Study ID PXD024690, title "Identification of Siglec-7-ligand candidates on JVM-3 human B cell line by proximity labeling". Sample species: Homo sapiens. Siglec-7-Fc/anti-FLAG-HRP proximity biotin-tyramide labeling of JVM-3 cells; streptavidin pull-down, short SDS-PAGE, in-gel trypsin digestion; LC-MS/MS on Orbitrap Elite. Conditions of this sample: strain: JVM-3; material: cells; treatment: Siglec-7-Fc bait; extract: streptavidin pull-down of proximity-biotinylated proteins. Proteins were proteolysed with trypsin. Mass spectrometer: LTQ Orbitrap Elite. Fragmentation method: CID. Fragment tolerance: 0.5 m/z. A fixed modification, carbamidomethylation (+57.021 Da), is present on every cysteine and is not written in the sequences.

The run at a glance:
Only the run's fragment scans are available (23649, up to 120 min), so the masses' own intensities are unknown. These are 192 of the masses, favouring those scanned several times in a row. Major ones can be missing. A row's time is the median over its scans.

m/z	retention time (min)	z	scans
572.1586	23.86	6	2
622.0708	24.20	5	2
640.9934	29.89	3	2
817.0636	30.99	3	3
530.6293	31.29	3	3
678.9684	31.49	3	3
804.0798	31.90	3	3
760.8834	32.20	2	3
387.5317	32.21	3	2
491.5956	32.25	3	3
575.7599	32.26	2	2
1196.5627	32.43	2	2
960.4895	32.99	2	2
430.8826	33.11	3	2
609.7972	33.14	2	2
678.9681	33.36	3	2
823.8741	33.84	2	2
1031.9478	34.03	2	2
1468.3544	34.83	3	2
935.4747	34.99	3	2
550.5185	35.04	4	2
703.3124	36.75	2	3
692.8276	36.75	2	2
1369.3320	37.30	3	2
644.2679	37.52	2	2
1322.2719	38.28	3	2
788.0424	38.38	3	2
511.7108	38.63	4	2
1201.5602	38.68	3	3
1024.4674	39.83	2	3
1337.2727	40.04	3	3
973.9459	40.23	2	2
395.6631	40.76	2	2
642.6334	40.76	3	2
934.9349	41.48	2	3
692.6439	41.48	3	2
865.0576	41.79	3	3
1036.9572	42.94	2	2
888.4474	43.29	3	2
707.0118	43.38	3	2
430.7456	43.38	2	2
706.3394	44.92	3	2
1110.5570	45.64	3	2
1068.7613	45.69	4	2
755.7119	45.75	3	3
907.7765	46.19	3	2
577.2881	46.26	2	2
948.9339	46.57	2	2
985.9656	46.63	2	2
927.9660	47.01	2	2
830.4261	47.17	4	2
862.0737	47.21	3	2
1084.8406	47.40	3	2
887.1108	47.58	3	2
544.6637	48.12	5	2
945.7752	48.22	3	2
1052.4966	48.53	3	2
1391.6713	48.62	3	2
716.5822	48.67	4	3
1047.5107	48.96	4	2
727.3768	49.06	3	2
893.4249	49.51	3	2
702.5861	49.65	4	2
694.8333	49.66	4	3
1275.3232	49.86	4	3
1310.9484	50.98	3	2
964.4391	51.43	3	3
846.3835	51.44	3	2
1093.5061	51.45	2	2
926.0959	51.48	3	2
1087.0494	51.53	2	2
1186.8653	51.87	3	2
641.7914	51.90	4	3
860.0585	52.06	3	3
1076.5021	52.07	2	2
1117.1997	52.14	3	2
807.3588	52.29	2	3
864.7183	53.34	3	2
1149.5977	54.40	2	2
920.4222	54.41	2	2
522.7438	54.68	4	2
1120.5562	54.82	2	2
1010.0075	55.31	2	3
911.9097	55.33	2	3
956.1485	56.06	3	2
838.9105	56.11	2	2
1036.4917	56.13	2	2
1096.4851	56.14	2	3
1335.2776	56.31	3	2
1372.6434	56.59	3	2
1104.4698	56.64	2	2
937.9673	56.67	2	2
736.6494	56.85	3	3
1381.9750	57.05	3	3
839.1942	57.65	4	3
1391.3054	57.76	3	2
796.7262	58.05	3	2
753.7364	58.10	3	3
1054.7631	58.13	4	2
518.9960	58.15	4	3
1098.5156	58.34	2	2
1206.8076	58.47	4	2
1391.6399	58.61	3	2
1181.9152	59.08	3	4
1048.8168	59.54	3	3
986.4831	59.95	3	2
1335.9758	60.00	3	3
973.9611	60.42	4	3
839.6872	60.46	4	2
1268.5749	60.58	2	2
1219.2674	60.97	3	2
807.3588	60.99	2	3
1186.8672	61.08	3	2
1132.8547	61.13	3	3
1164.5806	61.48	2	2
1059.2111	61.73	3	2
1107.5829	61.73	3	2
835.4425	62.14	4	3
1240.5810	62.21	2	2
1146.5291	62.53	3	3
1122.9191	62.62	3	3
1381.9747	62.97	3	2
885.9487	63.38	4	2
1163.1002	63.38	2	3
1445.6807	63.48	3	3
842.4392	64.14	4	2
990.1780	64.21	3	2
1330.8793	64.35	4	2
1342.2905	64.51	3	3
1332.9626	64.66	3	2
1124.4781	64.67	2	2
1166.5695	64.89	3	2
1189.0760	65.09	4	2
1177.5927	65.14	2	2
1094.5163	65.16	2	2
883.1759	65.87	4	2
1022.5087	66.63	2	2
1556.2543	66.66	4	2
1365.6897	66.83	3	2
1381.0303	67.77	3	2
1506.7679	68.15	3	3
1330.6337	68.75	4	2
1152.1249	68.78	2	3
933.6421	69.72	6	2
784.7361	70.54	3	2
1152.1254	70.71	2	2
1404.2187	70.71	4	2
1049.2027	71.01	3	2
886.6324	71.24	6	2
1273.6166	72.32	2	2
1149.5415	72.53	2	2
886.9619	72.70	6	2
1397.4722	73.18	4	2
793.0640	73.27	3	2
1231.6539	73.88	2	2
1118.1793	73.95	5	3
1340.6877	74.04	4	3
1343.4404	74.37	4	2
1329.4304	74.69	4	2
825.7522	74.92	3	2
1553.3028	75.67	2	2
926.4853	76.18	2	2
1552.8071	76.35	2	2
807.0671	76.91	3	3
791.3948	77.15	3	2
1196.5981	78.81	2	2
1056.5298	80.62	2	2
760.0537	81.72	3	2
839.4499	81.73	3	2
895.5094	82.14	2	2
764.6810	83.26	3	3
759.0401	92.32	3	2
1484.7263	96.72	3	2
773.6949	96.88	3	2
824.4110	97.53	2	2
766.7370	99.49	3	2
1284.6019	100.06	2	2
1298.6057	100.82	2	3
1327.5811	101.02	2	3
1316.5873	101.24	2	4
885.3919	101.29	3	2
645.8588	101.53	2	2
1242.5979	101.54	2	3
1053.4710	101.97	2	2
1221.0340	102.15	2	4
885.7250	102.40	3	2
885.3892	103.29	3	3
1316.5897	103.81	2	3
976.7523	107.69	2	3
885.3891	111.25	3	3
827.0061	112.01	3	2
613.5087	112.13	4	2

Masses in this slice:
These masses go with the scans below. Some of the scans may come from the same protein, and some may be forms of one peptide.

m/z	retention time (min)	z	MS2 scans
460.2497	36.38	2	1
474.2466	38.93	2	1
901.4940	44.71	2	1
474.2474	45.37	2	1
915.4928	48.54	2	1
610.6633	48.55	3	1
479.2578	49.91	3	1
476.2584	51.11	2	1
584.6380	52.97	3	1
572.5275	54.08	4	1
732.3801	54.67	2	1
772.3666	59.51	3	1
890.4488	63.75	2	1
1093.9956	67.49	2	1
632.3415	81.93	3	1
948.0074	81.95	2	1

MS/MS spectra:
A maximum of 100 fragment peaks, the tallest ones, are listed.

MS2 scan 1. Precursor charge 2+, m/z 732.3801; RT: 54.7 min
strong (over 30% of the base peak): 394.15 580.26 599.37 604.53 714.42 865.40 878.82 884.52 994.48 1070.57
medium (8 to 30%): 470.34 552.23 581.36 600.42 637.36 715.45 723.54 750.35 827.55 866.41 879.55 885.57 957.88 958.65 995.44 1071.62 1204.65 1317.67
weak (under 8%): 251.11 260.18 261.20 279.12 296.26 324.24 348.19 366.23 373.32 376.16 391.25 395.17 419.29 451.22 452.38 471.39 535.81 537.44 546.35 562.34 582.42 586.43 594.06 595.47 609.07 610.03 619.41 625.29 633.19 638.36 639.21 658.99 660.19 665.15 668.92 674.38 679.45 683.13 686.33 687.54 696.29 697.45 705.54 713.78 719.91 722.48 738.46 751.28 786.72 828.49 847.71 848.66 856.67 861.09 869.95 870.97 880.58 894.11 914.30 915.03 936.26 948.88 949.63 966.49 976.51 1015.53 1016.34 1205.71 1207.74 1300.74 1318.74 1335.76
Suggested sequence: (+27.99)-VEHWGLDEPLLK - probable
From: HLA class II histocompatibility antigen, DR alpha chain (HLA-DRA, P01903) (or a close relative)
Peak labels: [(260.18, "y2"), (366.23, "a3"), (373.32, "y3"), (376.16, "b3-H2O"), (394.15, "b3"), (395.17, "b3 isotope"), (452.38, "y4-H2O"), (470.34, "y4"), (471.39, "y4 isotope"), (535.81, "y9 2+"), (552.23, "a4"), (562.34, "b4-H2O"), (580.26, "b4"), (599.37, "y5"), (600.42, "y5 isotope"), (604.53, "y10 2+"), (619.41, "b5-H2O"), (637.36, "b5"), (638.36, "b5 isotope"), (714.42, "y6"), (715.45, "y6 isotope"), (723.54, "precursor-H2O 2+"), (750.35, "b6"), (751.28, "b6 isotope"), (827.55, "y7"), (828.49, "y7 isotope"), (865.40, "b7"), (866.41, "b7 isotope"), (884.52, "y8"), (885.57, "y8 isotope"), (976.51, "b8-H2O"), (994.48, "b8"), (995.44, "b8 isotope"), (1070.57, "y9"), (1071.62, "y9 isotope"), (1204.65, "b10"), (1205.71, "b10 isotope"), (1207.74, "y10"), (1317.67, "b11")]

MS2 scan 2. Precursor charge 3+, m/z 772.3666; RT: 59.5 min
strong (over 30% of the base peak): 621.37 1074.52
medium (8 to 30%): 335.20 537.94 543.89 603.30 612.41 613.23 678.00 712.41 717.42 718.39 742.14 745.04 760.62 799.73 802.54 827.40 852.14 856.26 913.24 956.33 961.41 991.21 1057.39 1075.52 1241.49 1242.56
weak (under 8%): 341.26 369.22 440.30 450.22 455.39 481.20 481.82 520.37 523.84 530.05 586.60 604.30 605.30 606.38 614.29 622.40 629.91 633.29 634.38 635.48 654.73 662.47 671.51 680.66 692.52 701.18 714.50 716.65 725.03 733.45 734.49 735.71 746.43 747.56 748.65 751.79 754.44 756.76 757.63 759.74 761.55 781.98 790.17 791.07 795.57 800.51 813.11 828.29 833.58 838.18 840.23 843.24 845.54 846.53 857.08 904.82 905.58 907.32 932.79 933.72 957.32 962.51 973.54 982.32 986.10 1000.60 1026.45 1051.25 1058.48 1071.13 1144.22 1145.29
Suggested sequence: (+27.99)-KFHYLPFLPSTEDVYDCR - likely; K(+27.99)FHYLPFLPSTEDVYDCR - unlikely
The doubt is over which residue is modified.
From: HLA class II histocompatibility antigen, DR alpha chain (HLA-DRA, P01903), if the peptide is right
Peak labels for the leading candidate: [(335.20, "y2"), (450.22, "y3"), (537.94, "b8 2+"), (612.41, "y10-H2O 2+"), (613.23, "y4"), (614.29, "y4 isotope"), (621.37, "y10 2+"), (678.00, "y11 2+"), (712.41, "y5"), (717.42, "b5"), (745.04, "b12 2+"), (799.73, "y13 2+"), (802.54, "b13 2+"), (827.40, "y6"), (828.29, "y6 isotope"), (852.14, "b14 2+"), (856.26, "y14 2+"), (956.33, "y7"), (957.32, "y7 isotope"), (961.41, "b7"), (962.51, "b7 isotope"), (991.21, "b16 2+"), (1057.39, "y8"), (1058.48, "y8 isotope"), (1074.52, "b8"), (1075.52, "b8 isotope"), (1241.49, "y10"), (1242.56, "y10 isotope")]

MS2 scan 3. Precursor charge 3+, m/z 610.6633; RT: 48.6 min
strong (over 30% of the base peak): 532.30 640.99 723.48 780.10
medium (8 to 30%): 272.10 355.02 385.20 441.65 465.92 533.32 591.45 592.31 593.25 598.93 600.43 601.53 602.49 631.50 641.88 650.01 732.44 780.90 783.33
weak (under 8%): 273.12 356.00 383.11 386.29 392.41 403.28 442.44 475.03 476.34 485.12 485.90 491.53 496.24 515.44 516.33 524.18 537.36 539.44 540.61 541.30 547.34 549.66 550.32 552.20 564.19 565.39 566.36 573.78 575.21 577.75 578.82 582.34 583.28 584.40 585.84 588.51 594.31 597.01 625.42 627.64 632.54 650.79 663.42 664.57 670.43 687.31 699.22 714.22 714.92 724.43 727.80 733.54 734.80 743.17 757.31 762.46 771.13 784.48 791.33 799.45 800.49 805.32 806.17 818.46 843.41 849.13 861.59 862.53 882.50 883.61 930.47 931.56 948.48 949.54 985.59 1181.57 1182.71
Suggested sequence: no reliable match

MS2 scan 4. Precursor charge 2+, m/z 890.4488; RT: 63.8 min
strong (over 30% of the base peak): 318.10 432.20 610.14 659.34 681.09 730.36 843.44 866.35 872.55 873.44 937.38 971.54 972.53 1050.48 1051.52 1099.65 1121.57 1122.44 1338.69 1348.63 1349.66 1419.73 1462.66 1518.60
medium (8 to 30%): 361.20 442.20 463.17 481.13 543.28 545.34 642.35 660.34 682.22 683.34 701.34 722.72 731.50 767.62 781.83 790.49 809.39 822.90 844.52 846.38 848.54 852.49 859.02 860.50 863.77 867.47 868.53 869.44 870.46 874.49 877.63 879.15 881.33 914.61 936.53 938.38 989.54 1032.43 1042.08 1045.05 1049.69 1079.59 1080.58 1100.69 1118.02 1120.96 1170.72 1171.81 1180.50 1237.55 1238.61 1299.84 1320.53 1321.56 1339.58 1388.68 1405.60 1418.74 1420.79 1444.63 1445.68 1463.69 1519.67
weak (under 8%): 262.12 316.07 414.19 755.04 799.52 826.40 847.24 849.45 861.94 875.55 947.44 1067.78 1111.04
Suggested sequence: (+27.99)-FASFEAQGALANIAVDK - probable
From: HLA class II histocompatibility antigen, DR alpha chain (HLA-DRA, P01903)
Peak labels: [(262.12, "y2"), (316.07, "b3-H2O"), (361.20, "y3"), (414.19, "y4-H2O"), (432.20, "y4"), (463.17, "b4-H2O"), (481.13, "b4"), (545.34, "y5"), (610.14, "b5"), (642.35, "y6-NH3"), (659.34, "y6"), (660.34, "y6 isotope"), (730.36, "y7"), (731.50, "y7 isotope"), (767.62, "y15 2+"), (809.39, "b7"), (826.40, "y8-NH3"), (843.44, "y8"), (844.52, "y8 isotope"), (866.35, "b8"), (867.47, "b8 isotope"), (881.33, "precursor-H2O 2+"), (914.61, "y9"), (937.38, "b9"), (938.38, "b9 isotope"), (971.54, "y10"), (972.53, "y10 isotope"), (1032.43, "b10-H2O"), (1050.48, "b10"), (1051.52, "b10 isotope"), (1099.65, "y11"), (1100.69, "y11 isotope"), (1121.57, "b11"), (1122.44, "b11 isotope"), (1170.72, "y12"), (1171.81, "y12 isotope"), (1348.63, "b13"), (1349.66, "b13 isotope"), (1419.73, "b14"), (1420.79, "b14 isotope"), (1518.60, "b15"), (1519.67, "b15 isotope")]

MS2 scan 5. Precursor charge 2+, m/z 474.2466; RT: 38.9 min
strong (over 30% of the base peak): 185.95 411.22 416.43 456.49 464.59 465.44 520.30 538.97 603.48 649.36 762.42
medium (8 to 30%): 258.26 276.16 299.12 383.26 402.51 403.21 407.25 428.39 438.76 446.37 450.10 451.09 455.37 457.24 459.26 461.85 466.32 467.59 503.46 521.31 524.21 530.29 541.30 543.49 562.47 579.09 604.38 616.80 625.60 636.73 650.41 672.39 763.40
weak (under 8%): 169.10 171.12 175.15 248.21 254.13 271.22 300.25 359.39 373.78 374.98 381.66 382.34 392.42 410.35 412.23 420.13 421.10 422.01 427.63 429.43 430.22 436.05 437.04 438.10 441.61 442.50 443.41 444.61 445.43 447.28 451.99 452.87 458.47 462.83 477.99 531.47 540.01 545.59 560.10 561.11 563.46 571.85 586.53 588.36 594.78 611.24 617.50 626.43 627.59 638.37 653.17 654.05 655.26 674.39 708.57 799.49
Suggested sequence: ANLEIMT(+27.99)K - probable
From: HLA class II histocompatibility antigen, DR alpha chain (HLA-DRA, P01903)
Peak labels: [(169.10, "b2-NH3"), (271.22, "a3"), (276.16, "y2"), (299.12, "b3"), (407.25, "y3"), (411.22, "b4-NH3"), (412.23, "b4-NH3 isotope"), (438.76, "y7 2+"), (465.44, "precursor-H2O 2+"), (520.30, "y4"), (521.31, "y4 isotope"), (524.21, "b5-NH3"), (541.30, "b5"), (649.36, "y5"), (650.41, "y5 isotope"), (672.39, "b6"), (762.42, "y6"), (763.40, "y6 isotope")]

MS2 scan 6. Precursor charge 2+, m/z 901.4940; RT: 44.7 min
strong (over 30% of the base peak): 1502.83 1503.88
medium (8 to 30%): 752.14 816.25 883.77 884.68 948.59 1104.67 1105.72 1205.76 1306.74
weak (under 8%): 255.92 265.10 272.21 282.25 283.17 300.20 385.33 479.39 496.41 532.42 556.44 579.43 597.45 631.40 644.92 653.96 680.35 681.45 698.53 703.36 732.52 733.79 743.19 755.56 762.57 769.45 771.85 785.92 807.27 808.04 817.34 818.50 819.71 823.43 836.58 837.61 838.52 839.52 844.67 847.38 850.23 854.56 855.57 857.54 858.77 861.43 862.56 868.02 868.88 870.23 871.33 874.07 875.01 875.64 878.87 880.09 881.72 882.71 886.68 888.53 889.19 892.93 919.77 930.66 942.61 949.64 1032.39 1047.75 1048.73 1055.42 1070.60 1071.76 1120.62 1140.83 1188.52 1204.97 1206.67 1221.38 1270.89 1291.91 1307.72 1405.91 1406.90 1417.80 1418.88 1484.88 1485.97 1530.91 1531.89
Suggested sequence: NGKPVTTGVSETVFLPR - confident
From: HLA class II histocompatibility antigen, DR alpha chain (HLA-DRA, P01903)
Peak labels: [(282.25, "b3-H2O"), (283.17, "b3-NH3"), (385.33, "y3"), (496.41, "b5"), (532.42, "y4"), (597.45, "b6"), (631.40, "y5"), (698.53, "b7"), (732.52, "y6"), (752.14, "y14 2+"), (755.56, "b8"), (816.25, "y15 2+"), (836.58, "b9-H2O"), (837.61, "b9-NH3"), (838.52, "b9-NH3 isotope"), (854.56, "b9"), (855.57, "b9 isotope"), (861.43, "y7"), (862.56, "y7 isotope"), (948.59, "y8"), (949.64, "y8 isotope"), (1047.75, "y9"), (1048.73, "y9 isotope"), (1070.60, "b11"), (1104.67, "y10"), (1105.72, "y10 isotope"), (1205.76, "y11"), (1206.67, "y11 isotope"), (1270.89, "b13"), (1306.74, "y12"), (1307.72, "y12 isotope"), (1405.91, "y13"), (1406.90, "y13 isotope"), (1417.80, "b14"), (1418.88, "b14 isotope"), (1502.83, "y14"), (1503.88, "y14 isotope"), (1530.91, "b15"), (1531.89, "b15 isotope")]

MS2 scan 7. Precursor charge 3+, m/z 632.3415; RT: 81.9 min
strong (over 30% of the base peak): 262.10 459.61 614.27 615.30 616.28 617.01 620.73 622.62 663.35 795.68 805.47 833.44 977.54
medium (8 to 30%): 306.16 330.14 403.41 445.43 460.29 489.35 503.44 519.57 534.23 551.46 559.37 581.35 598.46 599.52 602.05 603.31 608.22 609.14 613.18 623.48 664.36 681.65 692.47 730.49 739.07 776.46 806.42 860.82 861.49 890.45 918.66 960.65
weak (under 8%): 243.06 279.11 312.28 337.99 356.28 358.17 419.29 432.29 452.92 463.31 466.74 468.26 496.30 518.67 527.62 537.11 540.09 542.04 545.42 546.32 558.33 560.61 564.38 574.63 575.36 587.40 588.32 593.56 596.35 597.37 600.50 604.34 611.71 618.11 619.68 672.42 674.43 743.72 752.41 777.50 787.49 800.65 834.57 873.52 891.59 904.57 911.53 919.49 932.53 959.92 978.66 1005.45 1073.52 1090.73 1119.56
Suggested sequence: (+27.99)-HLIATQLLSNLEDIMR - likely
From: Adhesion G protein-coupled receptor E5 (ADGRE5, P48960), if the peptide is right
Peak labels: [(279.11, "b2"), (306.16, "y2"), (403.41, "b7 2+"), (419.29, "y3"), (459.61, "b8 2+"), (463.31, "b4"), (489.35, "y8 2+"), (503.44, "b9 2+"), (534.23, "y4"), (551.46, "b10-H2O 2+"), (564.38, "b5"), (617.01, "b11 2+"), (663.35, "y5"), (664.36, "y5 isotope"), (674.43, "b6-H2O"), (681.65, "b12 2+"), (692.47, "b6"), (739.07, "b13 2+"), (752.41, "y13 2+"), (776.46, "y6"), (787.49, "b7-H2O"), (795.68, "b14 2+"), (805.47, "b7"), (806.42, "b7 isotope"), (890.45, "y7"), (891.59, "y7 isotope"), (918.66, "b8"), (919.49, "b8 isotope"), (977.54, "y8"), (978.66, "y8 isotope"), (1090.73, "y9"), (1119.56, "b10")]

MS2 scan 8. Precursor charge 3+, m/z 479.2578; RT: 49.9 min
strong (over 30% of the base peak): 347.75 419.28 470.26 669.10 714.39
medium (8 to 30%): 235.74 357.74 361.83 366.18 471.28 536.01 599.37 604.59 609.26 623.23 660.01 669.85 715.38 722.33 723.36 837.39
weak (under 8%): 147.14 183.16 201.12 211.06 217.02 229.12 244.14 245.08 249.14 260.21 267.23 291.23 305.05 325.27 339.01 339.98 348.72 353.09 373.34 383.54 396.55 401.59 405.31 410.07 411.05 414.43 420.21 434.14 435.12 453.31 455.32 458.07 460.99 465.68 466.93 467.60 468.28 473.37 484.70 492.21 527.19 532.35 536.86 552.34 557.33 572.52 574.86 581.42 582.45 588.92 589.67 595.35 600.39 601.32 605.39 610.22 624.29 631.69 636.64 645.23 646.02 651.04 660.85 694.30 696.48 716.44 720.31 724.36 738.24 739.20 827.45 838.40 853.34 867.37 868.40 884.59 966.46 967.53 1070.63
Against scan 1, this peptide measures about 27.99 Da lighter. Shared peaks include that scan's y3, y4, y5, y6, y7, y9, y9 2+ and y10 2+. Moved by the same mass: that scan's b3 to 366.18, b4 to 552.34, b5 to 609.26, b6 to 722.33, b7 to 837.39.
Suggested sequence: VEHWGLDEPLLK - confident
From: HLA class II histocompatibility antigen, DR alpha chain (HLA-DRA, P01903) (or a close relative)
Peak labels: [(147.14, "y1"), (201.12, "a2"), (229.12, "b2"), (235.74, "y4 2+"), (260.21, "y2"), (357.74, "y6 2+"), (361.83, "b6 2+"), (366.18, "b3"), (373.34, "y3"), (414.43, "y7 2+"), (419.28, "b7 2+"), (453.31, "y4-NH3"), (470.26, "y4"), (471.28, "y4 isotope"), (532.35, "b9 2+"), (536.01, "y9 2+"), (552.34, "b4"), (588.92, "b10 2+"), (599.37, "y5"), (600.39, "y5 isotope"), (604.59, "y10 2+"), (609.26, "b5"), (610.22, "b5 isotope"), (660.01, "y11-H2O 2+"), (669.10, "y11 2+"), (714.39, "y6"), (715.38, "y6 isotope"), (722.33, "b6"), (723.36, "b6 isotope"), (827.45, "y7"), (837.39, "b7"), (838.40, "b7 isotope"), (966.46, "b8"), (967.53, "b8 isotope"), (1070.63, "y9")]

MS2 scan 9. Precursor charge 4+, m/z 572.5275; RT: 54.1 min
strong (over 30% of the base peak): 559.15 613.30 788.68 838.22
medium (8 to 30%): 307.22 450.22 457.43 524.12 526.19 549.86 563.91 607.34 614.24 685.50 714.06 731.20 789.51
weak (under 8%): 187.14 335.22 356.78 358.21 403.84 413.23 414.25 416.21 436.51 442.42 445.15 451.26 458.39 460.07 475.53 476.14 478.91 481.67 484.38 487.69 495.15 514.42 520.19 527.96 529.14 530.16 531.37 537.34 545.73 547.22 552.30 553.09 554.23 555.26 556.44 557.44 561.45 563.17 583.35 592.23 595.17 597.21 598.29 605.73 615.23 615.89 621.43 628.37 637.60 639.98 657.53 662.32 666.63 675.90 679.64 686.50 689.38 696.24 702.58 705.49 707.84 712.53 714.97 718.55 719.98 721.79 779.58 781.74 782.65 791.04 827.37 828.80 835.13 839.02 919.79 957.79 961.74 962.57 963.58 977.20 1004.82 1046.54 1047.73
Suggested sequence: KFHYLPFLPSTEDVYDCR - confident
From: HLA class II histocompatibility antigen, DR alpha chain (HLA-DRA, P01903)
Peak labels: [(307.22, "y4 2+"), (335.22, "y2"), (414.25, "y6 2+"), (450.22, "y3"), (451.26, "y3 isotope"), (524.12, "b8 2+"), (526.19, "b13 3+"), (559.15, "b14 3+"), (613.30, "y4"), (614.24, "y4 isotope"), (615.89, "b10 2+"), (666.63, "b11 2+"), (689.38, "b5"), (712.53, "y5"), (731.20, "b12 2+"), (788.68, "b13 2+"), (827.37, "y6"), (838.22, "b14 2+")]

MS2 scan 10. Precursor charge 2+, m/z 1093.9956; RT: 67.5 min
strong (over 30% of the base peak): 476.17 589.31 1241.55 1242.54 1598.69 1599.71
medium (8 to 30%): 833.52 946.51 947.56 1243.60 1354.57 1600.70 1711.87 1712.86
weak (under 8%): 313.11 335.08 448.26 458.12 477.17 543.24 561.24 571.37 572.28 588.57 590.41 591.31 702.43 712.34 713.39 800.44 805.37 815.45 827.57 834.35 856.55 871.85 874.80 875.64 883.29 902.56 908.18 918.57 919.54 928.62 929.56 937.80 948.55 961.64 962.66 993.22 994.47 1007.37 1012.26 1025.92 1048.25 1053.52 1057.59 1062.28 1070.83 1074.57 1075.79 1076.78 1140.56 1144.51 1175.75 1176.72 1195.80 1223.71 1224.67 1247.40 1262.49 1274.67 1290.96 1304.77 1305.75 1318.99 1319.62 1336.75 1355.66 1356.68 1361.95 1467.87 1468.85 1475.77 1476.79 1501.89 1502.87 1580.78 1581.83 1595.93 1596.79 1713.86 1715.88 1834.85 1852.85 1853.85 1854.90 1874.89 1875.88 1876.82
Against scan 9, this peptide measures about 100.10 Da lighter. Recurring here: scan 9's y2 and y5. Shifted by that mass: that scan's b5 to 589.31 (b4 here).
Suggested sequence: (+27.99)-FHYLPFLPSTEDVYDCR - probable
From: HLA class II histocompatibility antigen, DR alpha chain (HLA-DRA, P01903)
Peak labels: [(313.11, "b2"), (335.08, "y2"), (448.26, "a3"), (458.12, "b3-H2O"), (476.17, "b3"), (477.17, "b3 isotope"), (561.24, "a4"), (571.37, "b4-H2O"), (589.31, "b4"), (590.41, "b4 isotope"), (712.34, "y5"), (713.39, "y5 isotope"), (805.37, "a6"), (815.45, "b6-H2O"), (833.52, "b6"), (834.35, "b6 isotope"), (856.55, "y14 2+"), (918.57, "a7"), (928.62, "b7-H2O"), (929.56, "b7-H2O isotope"), (946.51, "b7"), (947.56, "b7 isotope"), (1241.55, "y10"), (1242.54, "y10 isotope"), (1354.57, "y11"), (1355.66, "y11 isotope"), (1475.77, "b12"), (1476.79, "b12 isotope"), (1580.78, "y13-H2O"), (1581.83, "y13-H2O isotope"), (1598.69, "y13"), (1599.71, "y13 isotope"), (1711.87, "y14"), (1712.86, "y14 isotope"), (1834.85, "b15-H2O"), (1852.85, "b15"), (1853.85, "b15 isotope"), (1874.89, "y15"), (1875.88, "y15 isotope")]

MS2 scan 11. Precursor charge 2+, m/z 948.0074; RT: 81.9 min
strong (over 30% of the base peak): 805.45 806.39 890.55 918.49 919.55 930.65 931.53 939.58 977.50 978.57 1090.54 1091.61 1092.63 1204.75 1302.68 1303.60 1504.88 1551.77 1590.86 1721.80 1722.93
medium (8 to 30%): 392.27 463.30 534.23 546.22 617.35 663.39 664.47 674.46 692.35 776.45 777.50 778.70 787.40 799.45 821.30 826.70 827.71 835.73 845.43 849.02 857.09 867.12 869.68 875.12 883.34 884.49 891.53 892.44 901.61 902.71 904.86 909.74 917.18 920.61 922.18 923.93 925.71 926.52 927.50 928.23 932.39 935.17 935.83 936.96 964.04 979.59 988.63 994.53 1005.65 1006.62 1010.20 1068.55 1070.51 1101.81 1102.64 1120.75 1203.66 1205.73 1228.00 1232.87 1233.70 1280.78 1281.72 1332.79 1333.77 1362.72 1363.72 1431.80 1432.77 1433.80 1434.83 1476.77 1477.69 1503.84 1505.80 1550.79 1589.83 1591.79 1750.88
Suggested sequence: (+27.99)-HLIATQLLSNLEDIMR - likely
From: Adhesion G protein-coupled receptor E5 (ADGRE5, P48960), if the peptide is right
Peak labels: [(392.27, "b3"), (463.30, "b4"), (534.23, "y4"), (663.39, "y5"), (692.35, "b6"), (776.45, "y6"), (787.40, "b7-H2O"), (805.45, "b7"), (890.55, "y7"), (891.53, "y7 isotope"), (918.49, "b8"), (977.50, "y8"), (988.63, "b9-NH3"), (1005.65, "b9"), (1090.54, "y9"), (1102.64, "b10-NH3"), (1203.66, "y10"), (1432.77, "y12"), (1476.77, "b13"), (1503.84, "y13"), (1589.83, "b14")]

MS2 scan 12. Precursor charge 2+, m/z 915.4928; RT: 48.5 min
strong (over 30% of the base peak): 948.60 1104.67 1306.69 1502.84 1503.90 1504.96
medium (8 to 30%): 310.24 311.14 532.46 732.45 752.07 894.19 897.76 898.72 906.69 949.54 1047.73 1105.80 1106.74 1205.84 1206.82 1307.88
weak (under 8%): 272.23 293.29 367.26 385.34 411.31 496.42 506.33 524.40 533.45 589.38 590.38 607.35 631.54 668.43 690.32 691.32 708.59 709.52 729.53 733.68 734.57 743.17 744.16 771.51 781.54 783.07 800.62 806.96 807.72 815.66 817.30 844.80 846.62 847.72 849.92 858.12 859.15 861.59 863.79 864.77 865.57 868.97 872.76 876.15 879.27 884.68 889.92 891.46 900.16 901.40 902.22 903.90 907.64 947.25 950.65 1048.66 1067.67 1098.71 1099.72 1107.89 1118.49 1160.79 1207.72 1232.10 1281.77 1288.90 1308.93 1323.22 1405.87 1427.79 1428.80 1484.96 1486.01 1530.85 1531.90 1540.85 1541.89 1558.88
Against scan 6, this peptide measures about 28.00 Da heavier. The peaks in common include that scan's y8, y9, y10, y11, y12, y13, y14 and y14 2+. Shifted by that mass: scan 6's b5 to 524.40, b11 to 1098.71, b15 to 1558.88.
Suggested sequence: (+27.99)-NGKPVTTGVSETVFLPR - probable
From: HLA class II histocompatibility antigen, DR alpha chain (HLA-DRA, P01903)
Peak labels: [(272.23, "y2"), (310.24, "b3-H2O"), (385.34, "y3"), (496.42, "a5"), (506.33, "b5-H2O"), (524.40, "b5"), (532.46, "y4"), (533.45, "y4 isotope"), (607.35, "b6-H2O"), (631.54, "y5"), (732.45, "y6"), (752.07, "y14 2+"), (861.59, "y7"), (906.69, "precursor-H2O 2+"), (948.60, "y8"), (949.54, "y8 isotope"), (1047.73, "y9"), (1048.66, "y9 isotope"), (1098.71, "b11"), (1104.67, "y10"), (1105.80, "y10 isotope"), (1205.84, "y11"), (1206.82, "y11 isotope"), (1281.77, "b13-NH3"), (1306.69, "y12"), (1307.88, "y12 isotope"), (1405.87, "y13"), (1427.79, "b14-H2O"), (1484.96, "y14-H2O"), (1502.84, "y14"), (1503.90, "y14 isotope"), (1540.85, "b15-H2O"), (1541.89, "b15-NH3"), (1558.88, "b15")]

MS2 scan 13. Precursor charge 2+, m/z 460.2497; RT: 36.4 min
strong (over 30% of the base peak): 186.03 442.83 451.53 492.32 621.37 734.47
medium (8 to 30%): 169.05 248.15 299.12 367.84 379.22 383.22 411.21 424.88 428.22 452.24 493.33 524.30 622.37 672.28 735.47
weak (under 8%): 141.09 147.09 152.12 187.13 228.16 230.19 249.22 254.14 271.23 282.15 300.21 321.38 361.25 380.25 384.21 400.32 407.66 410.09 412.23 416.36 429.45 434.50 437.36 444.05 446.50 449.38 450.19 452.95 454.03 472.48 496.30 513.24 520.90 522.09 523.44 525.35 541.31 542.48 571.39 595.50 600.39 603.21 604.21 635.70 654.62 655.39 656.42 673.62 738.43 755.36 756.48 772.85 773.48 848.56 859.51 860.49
Relative to scan 5, the neutral mass is about 27.99 Da lighter. Recurring here: that scan's b3, b5 and b6. Moved by the same mass: scan 5's y2 to 248.15, y3 to 379.22, y4 to 492.32, y5 to 621.37, y6 to 734.47.
Suggested sequence: ANLEIMTK - confident
From: HLA class II histocompatibility antigen, DR alpha chain (HLA-DRA, P01903)
Peak labels: [(147.09, "y1"), (169.05, "b2-NH3"), (186.03, "b2"), (230.19, "y2-H2O"), (248.15, "y2"), (271.23, "a3"), (299.12, "b3"), (367.84, "y6 2+"), (379.22, "y3"), (380.25, "y3 isotope"), (411.21, "b4-NH3"), (412.23, "b4-NH3 isotope"), (424.88, "y7 2+"), (428.22, "b4"), (451.53, "precursor-H2O 2+"), (492.32, "y4"), (493.33, "y4 isotope"), (523.44, "b5-H2O"), (524.30, "b5-NH3"), (525.35, "b5-NH3 isotope"), (541.31, "b5"), (542.48, "b5 isotope"), (621.37, "y5"), (622.37, "y5 isotope"), (655.39, "b6-NH3"), (656.42, "b6-NH3 isotope"), (672.28, "b6"), (734.47, "y6"), (735.47, "y6 isotope"), (756.48, "b7-NH3"), (773.48, "b7"), (848.56, "y7")]

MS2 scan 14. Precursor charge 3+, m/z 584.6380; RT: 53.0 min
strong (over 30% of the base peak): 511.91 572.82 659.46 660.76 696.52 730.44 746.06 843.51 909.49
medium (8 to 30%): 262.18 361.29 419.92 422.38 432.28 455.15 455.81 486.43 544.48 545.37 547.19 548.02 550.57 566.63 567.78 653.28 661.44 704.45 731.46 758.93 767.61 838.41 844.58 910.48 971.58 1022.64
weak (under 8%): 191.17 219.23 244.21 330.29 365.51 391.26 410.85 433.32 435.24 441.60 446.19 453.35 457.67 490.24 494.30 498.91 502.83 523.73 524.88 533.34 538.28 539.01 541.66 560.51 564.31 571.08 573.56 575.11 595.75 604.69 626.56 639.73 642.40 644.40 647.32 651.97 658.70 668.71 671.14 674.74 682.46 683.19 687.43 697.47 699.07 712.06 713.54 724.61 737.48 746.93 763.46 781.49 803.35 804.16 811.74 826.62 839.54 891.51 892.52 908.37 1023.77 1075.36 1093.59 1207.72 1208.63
Relative to scan 4, the neutral mass is about 27.99 Da lighter. Shared peaks include scan 4's y3, y4, y5, y6, y7, y8, y10 and y15 2+. Moved by the same mass: that scan's b4 to 453.35, b7 to 781.49, b8 to 838.41, b9 to 909.49, b10 to 1022.64.
Suggested sequence: FASFEAQGALANIAVDK - confident
From: HLA class II histocompatibility antigen, DR alpha chain (HLA-DRA, P01903)
Peak labels: [(191.17, "a2"), (219.23, "b2"), (262.18, "y2"), (361.29, "y3"), (419.92, "b8 2+"), (422.38, "y8 2+"), (432.28, "y4"), (433.32, "y4 isotope"), (435.24, "b4-H2O"), (453.35, "b4"), (455.15, "b9 2+"), (486.43, "y10 2+"), (511.91, "b10 2+"), (545.37, "y5"), (547.19, "b11 2+"), (550.57, "y11 2+"), (564.31, "b5-H2O"), (653.28, "b6"), (659.46, "y6"), (660.76, "b13 2+"), (696.52, "b14 2+"), (730.44, "y7"), (731.46, "y7 isotope"), (746.06, "b15 2+"), (767.61, "y15 2+"), (781.49, "b7"), (838.41, "b8"), (839.54, "b8 isotope"), (843.51, "y8"), (844.58, "y8 isotope"), (909.49, "b9"), (910.48, "b9 isotope"), (971.58, "y10"), (1022.64, "b10"), (1023.77, "b10 isotope"), (1093.59, "b11"), (1207.72, "b12")]

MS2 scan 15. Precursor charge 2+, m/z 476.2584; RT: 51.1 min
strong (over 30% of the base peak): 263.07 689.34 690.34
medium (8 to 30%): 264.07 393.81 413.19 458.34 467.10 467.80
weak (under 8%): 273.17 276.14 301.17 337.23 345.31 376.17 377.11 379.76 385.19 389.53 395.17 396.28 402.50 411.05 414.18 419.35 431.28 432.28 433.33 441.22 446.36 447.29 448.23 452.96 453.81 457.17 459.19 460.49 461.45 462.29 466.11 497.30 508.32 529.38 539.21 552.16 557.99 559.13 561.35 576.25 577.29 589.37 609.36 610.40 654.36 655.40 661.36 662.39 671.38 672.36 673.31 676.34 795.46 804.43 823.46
Suggested sequence: KFHYLPF - confident
From: HLA class II histocompatibility antigen, DR alpha chain (HLA-DRA, P01903) (or a close relative)
Peak labels: [(263.07, "y2"), (376.17, "y3"), (377.11, "y3 isotope"), (393.81, "b6 2+"), (395.17, "b3-H2O"), (413.19, "b3"), (414.18, "b3 isotope"), (467.10, "precursor-H2O 2+"), (576.25, "b4"), (577.29, "b4 isotope"), (661.36, "a5"), (671.38, "b5-H2O"), (672.36, "b5-NH3"), (673.31, "b5-NH3 isotope"), (676.34, "y5"), (689.34, "b5"), (690.34, "b5 isotope")]

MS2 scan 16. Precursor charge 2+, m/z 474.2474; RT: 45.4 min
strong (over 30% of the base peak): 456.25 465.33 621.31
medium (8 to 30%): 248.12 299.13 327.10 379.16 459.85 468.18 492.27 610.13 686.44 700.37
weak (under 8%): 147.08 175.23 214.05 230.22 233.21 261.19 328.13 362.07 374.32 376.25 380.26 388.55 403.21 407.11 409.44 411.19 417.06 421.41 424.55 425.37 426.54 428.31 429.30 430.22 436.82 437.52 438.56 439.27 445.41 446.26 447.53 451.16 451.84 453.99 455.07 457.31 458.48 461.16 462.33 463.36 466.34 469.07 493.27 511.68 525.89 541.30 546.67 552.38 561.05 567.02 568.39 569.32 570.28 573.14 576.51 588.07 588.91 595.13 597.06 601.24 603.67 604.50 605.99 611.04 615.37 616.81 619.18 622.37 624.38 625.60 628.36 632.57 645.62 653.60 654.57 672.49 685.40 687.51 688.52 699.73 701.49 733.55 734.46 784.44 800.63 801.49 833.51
Relative to scan 13, this peptide measures about 28.00 Da heavier. The peaks in common include that scan's y1, y2, y3, y4, y5 and y6. Moved by the same mass: scan 13's b2 to 214.05, b3 to 327.10, b4 to 456.25, b5 to 569.32, b6 to 700.37.
Suggested sequence: (+27.99)-ANLEIMTK - probable
From: HLA class II histocompatibility antigen, DR alpha chain (HLA-DRA, P01903)
Peak labels: [(147.08, "y1"), (214.05, "b2"), (248.12, "y2"), (299.13, "a3"), (327.10, "b3"), (379.16, "y3"), (380.26, "y3 isotope"), (456.25, "b4"), (457.31, "b4 isotope"), (465.33, "precursor-H2O 2+"), (492.27, "y4"), (493.27, "y4 isotope"), (569.32, "b5"), (570.28, "b5 isotope"), (621.31, "y5"), (622.37, "y5 isotope"), (700.37, "b6"), (701.49, "b6 isotope"), (734.46, "y6"), (801.49, "b7")]

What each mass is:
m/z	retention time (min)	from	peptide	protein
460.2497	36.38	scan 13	ANLEIMTK	HLA-DRA
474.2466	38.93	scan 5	ANLEIMT(+27.99)K	HLA-DRA
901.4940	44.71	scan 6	NGKPVTTGVSETVFLPR	HLA-DRA
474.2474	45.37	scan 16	(+27.99)-ANLEIMTK	HLA-DRA
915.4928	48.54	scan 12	(+27.99)-NGKPVTTGVSETVFLPR	HLA-DRA
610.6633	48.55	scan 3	unlabelled	-
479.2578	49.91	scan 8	VEHWGLDEPLLK	HLA-DRA (or a close relative)
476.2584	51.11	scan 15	KFHYLPF	HLA-DRA (or a close relative)
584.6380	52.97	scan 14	FASFEAQGALANIAVDK	HLA-DRA
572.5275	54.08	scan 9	KFHYLPFLPSTEDVYDCR	HLA-DRA
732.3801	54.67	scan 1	(+27.99)-VEHWGLDEPLLK	HLA-DRA (or a close relative)
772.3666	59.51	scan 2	(+27.99)-KFHYLPFLPSTEDVYDCR (uncertain)	HLA-DRA, if the peptide is right
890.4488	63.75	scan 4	(+27.99)-FASFEAQGALANIAVDK	HLA-DRA
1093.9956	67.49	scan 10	(+27.99)-FHYLPFLPSTEDVYDCR	HLA-DRA
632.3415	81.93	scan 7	(+27.99)-HLIATQLLSNLEDIMR (uncertain)	ADGRE5, if the peptide is right
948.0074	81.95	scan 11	(+27.99)-HLIATQLLSNLEDIMR (uncertain)	ADGRE5, if the peptide is right

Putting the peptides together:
- Scans 1, 4, 5, 6, 8, 9, 10, 12, 13, 14, 15 and 16: 7 peptides of HLA class II histocompatibility antigen, DR alpha chain (HLA-DRA, P01903). These scans cover residues 76-100, 149-165 and 172-201 of its 254 residues. 2 of the peptides could also come from a close relative. Scan 2 may belong here too.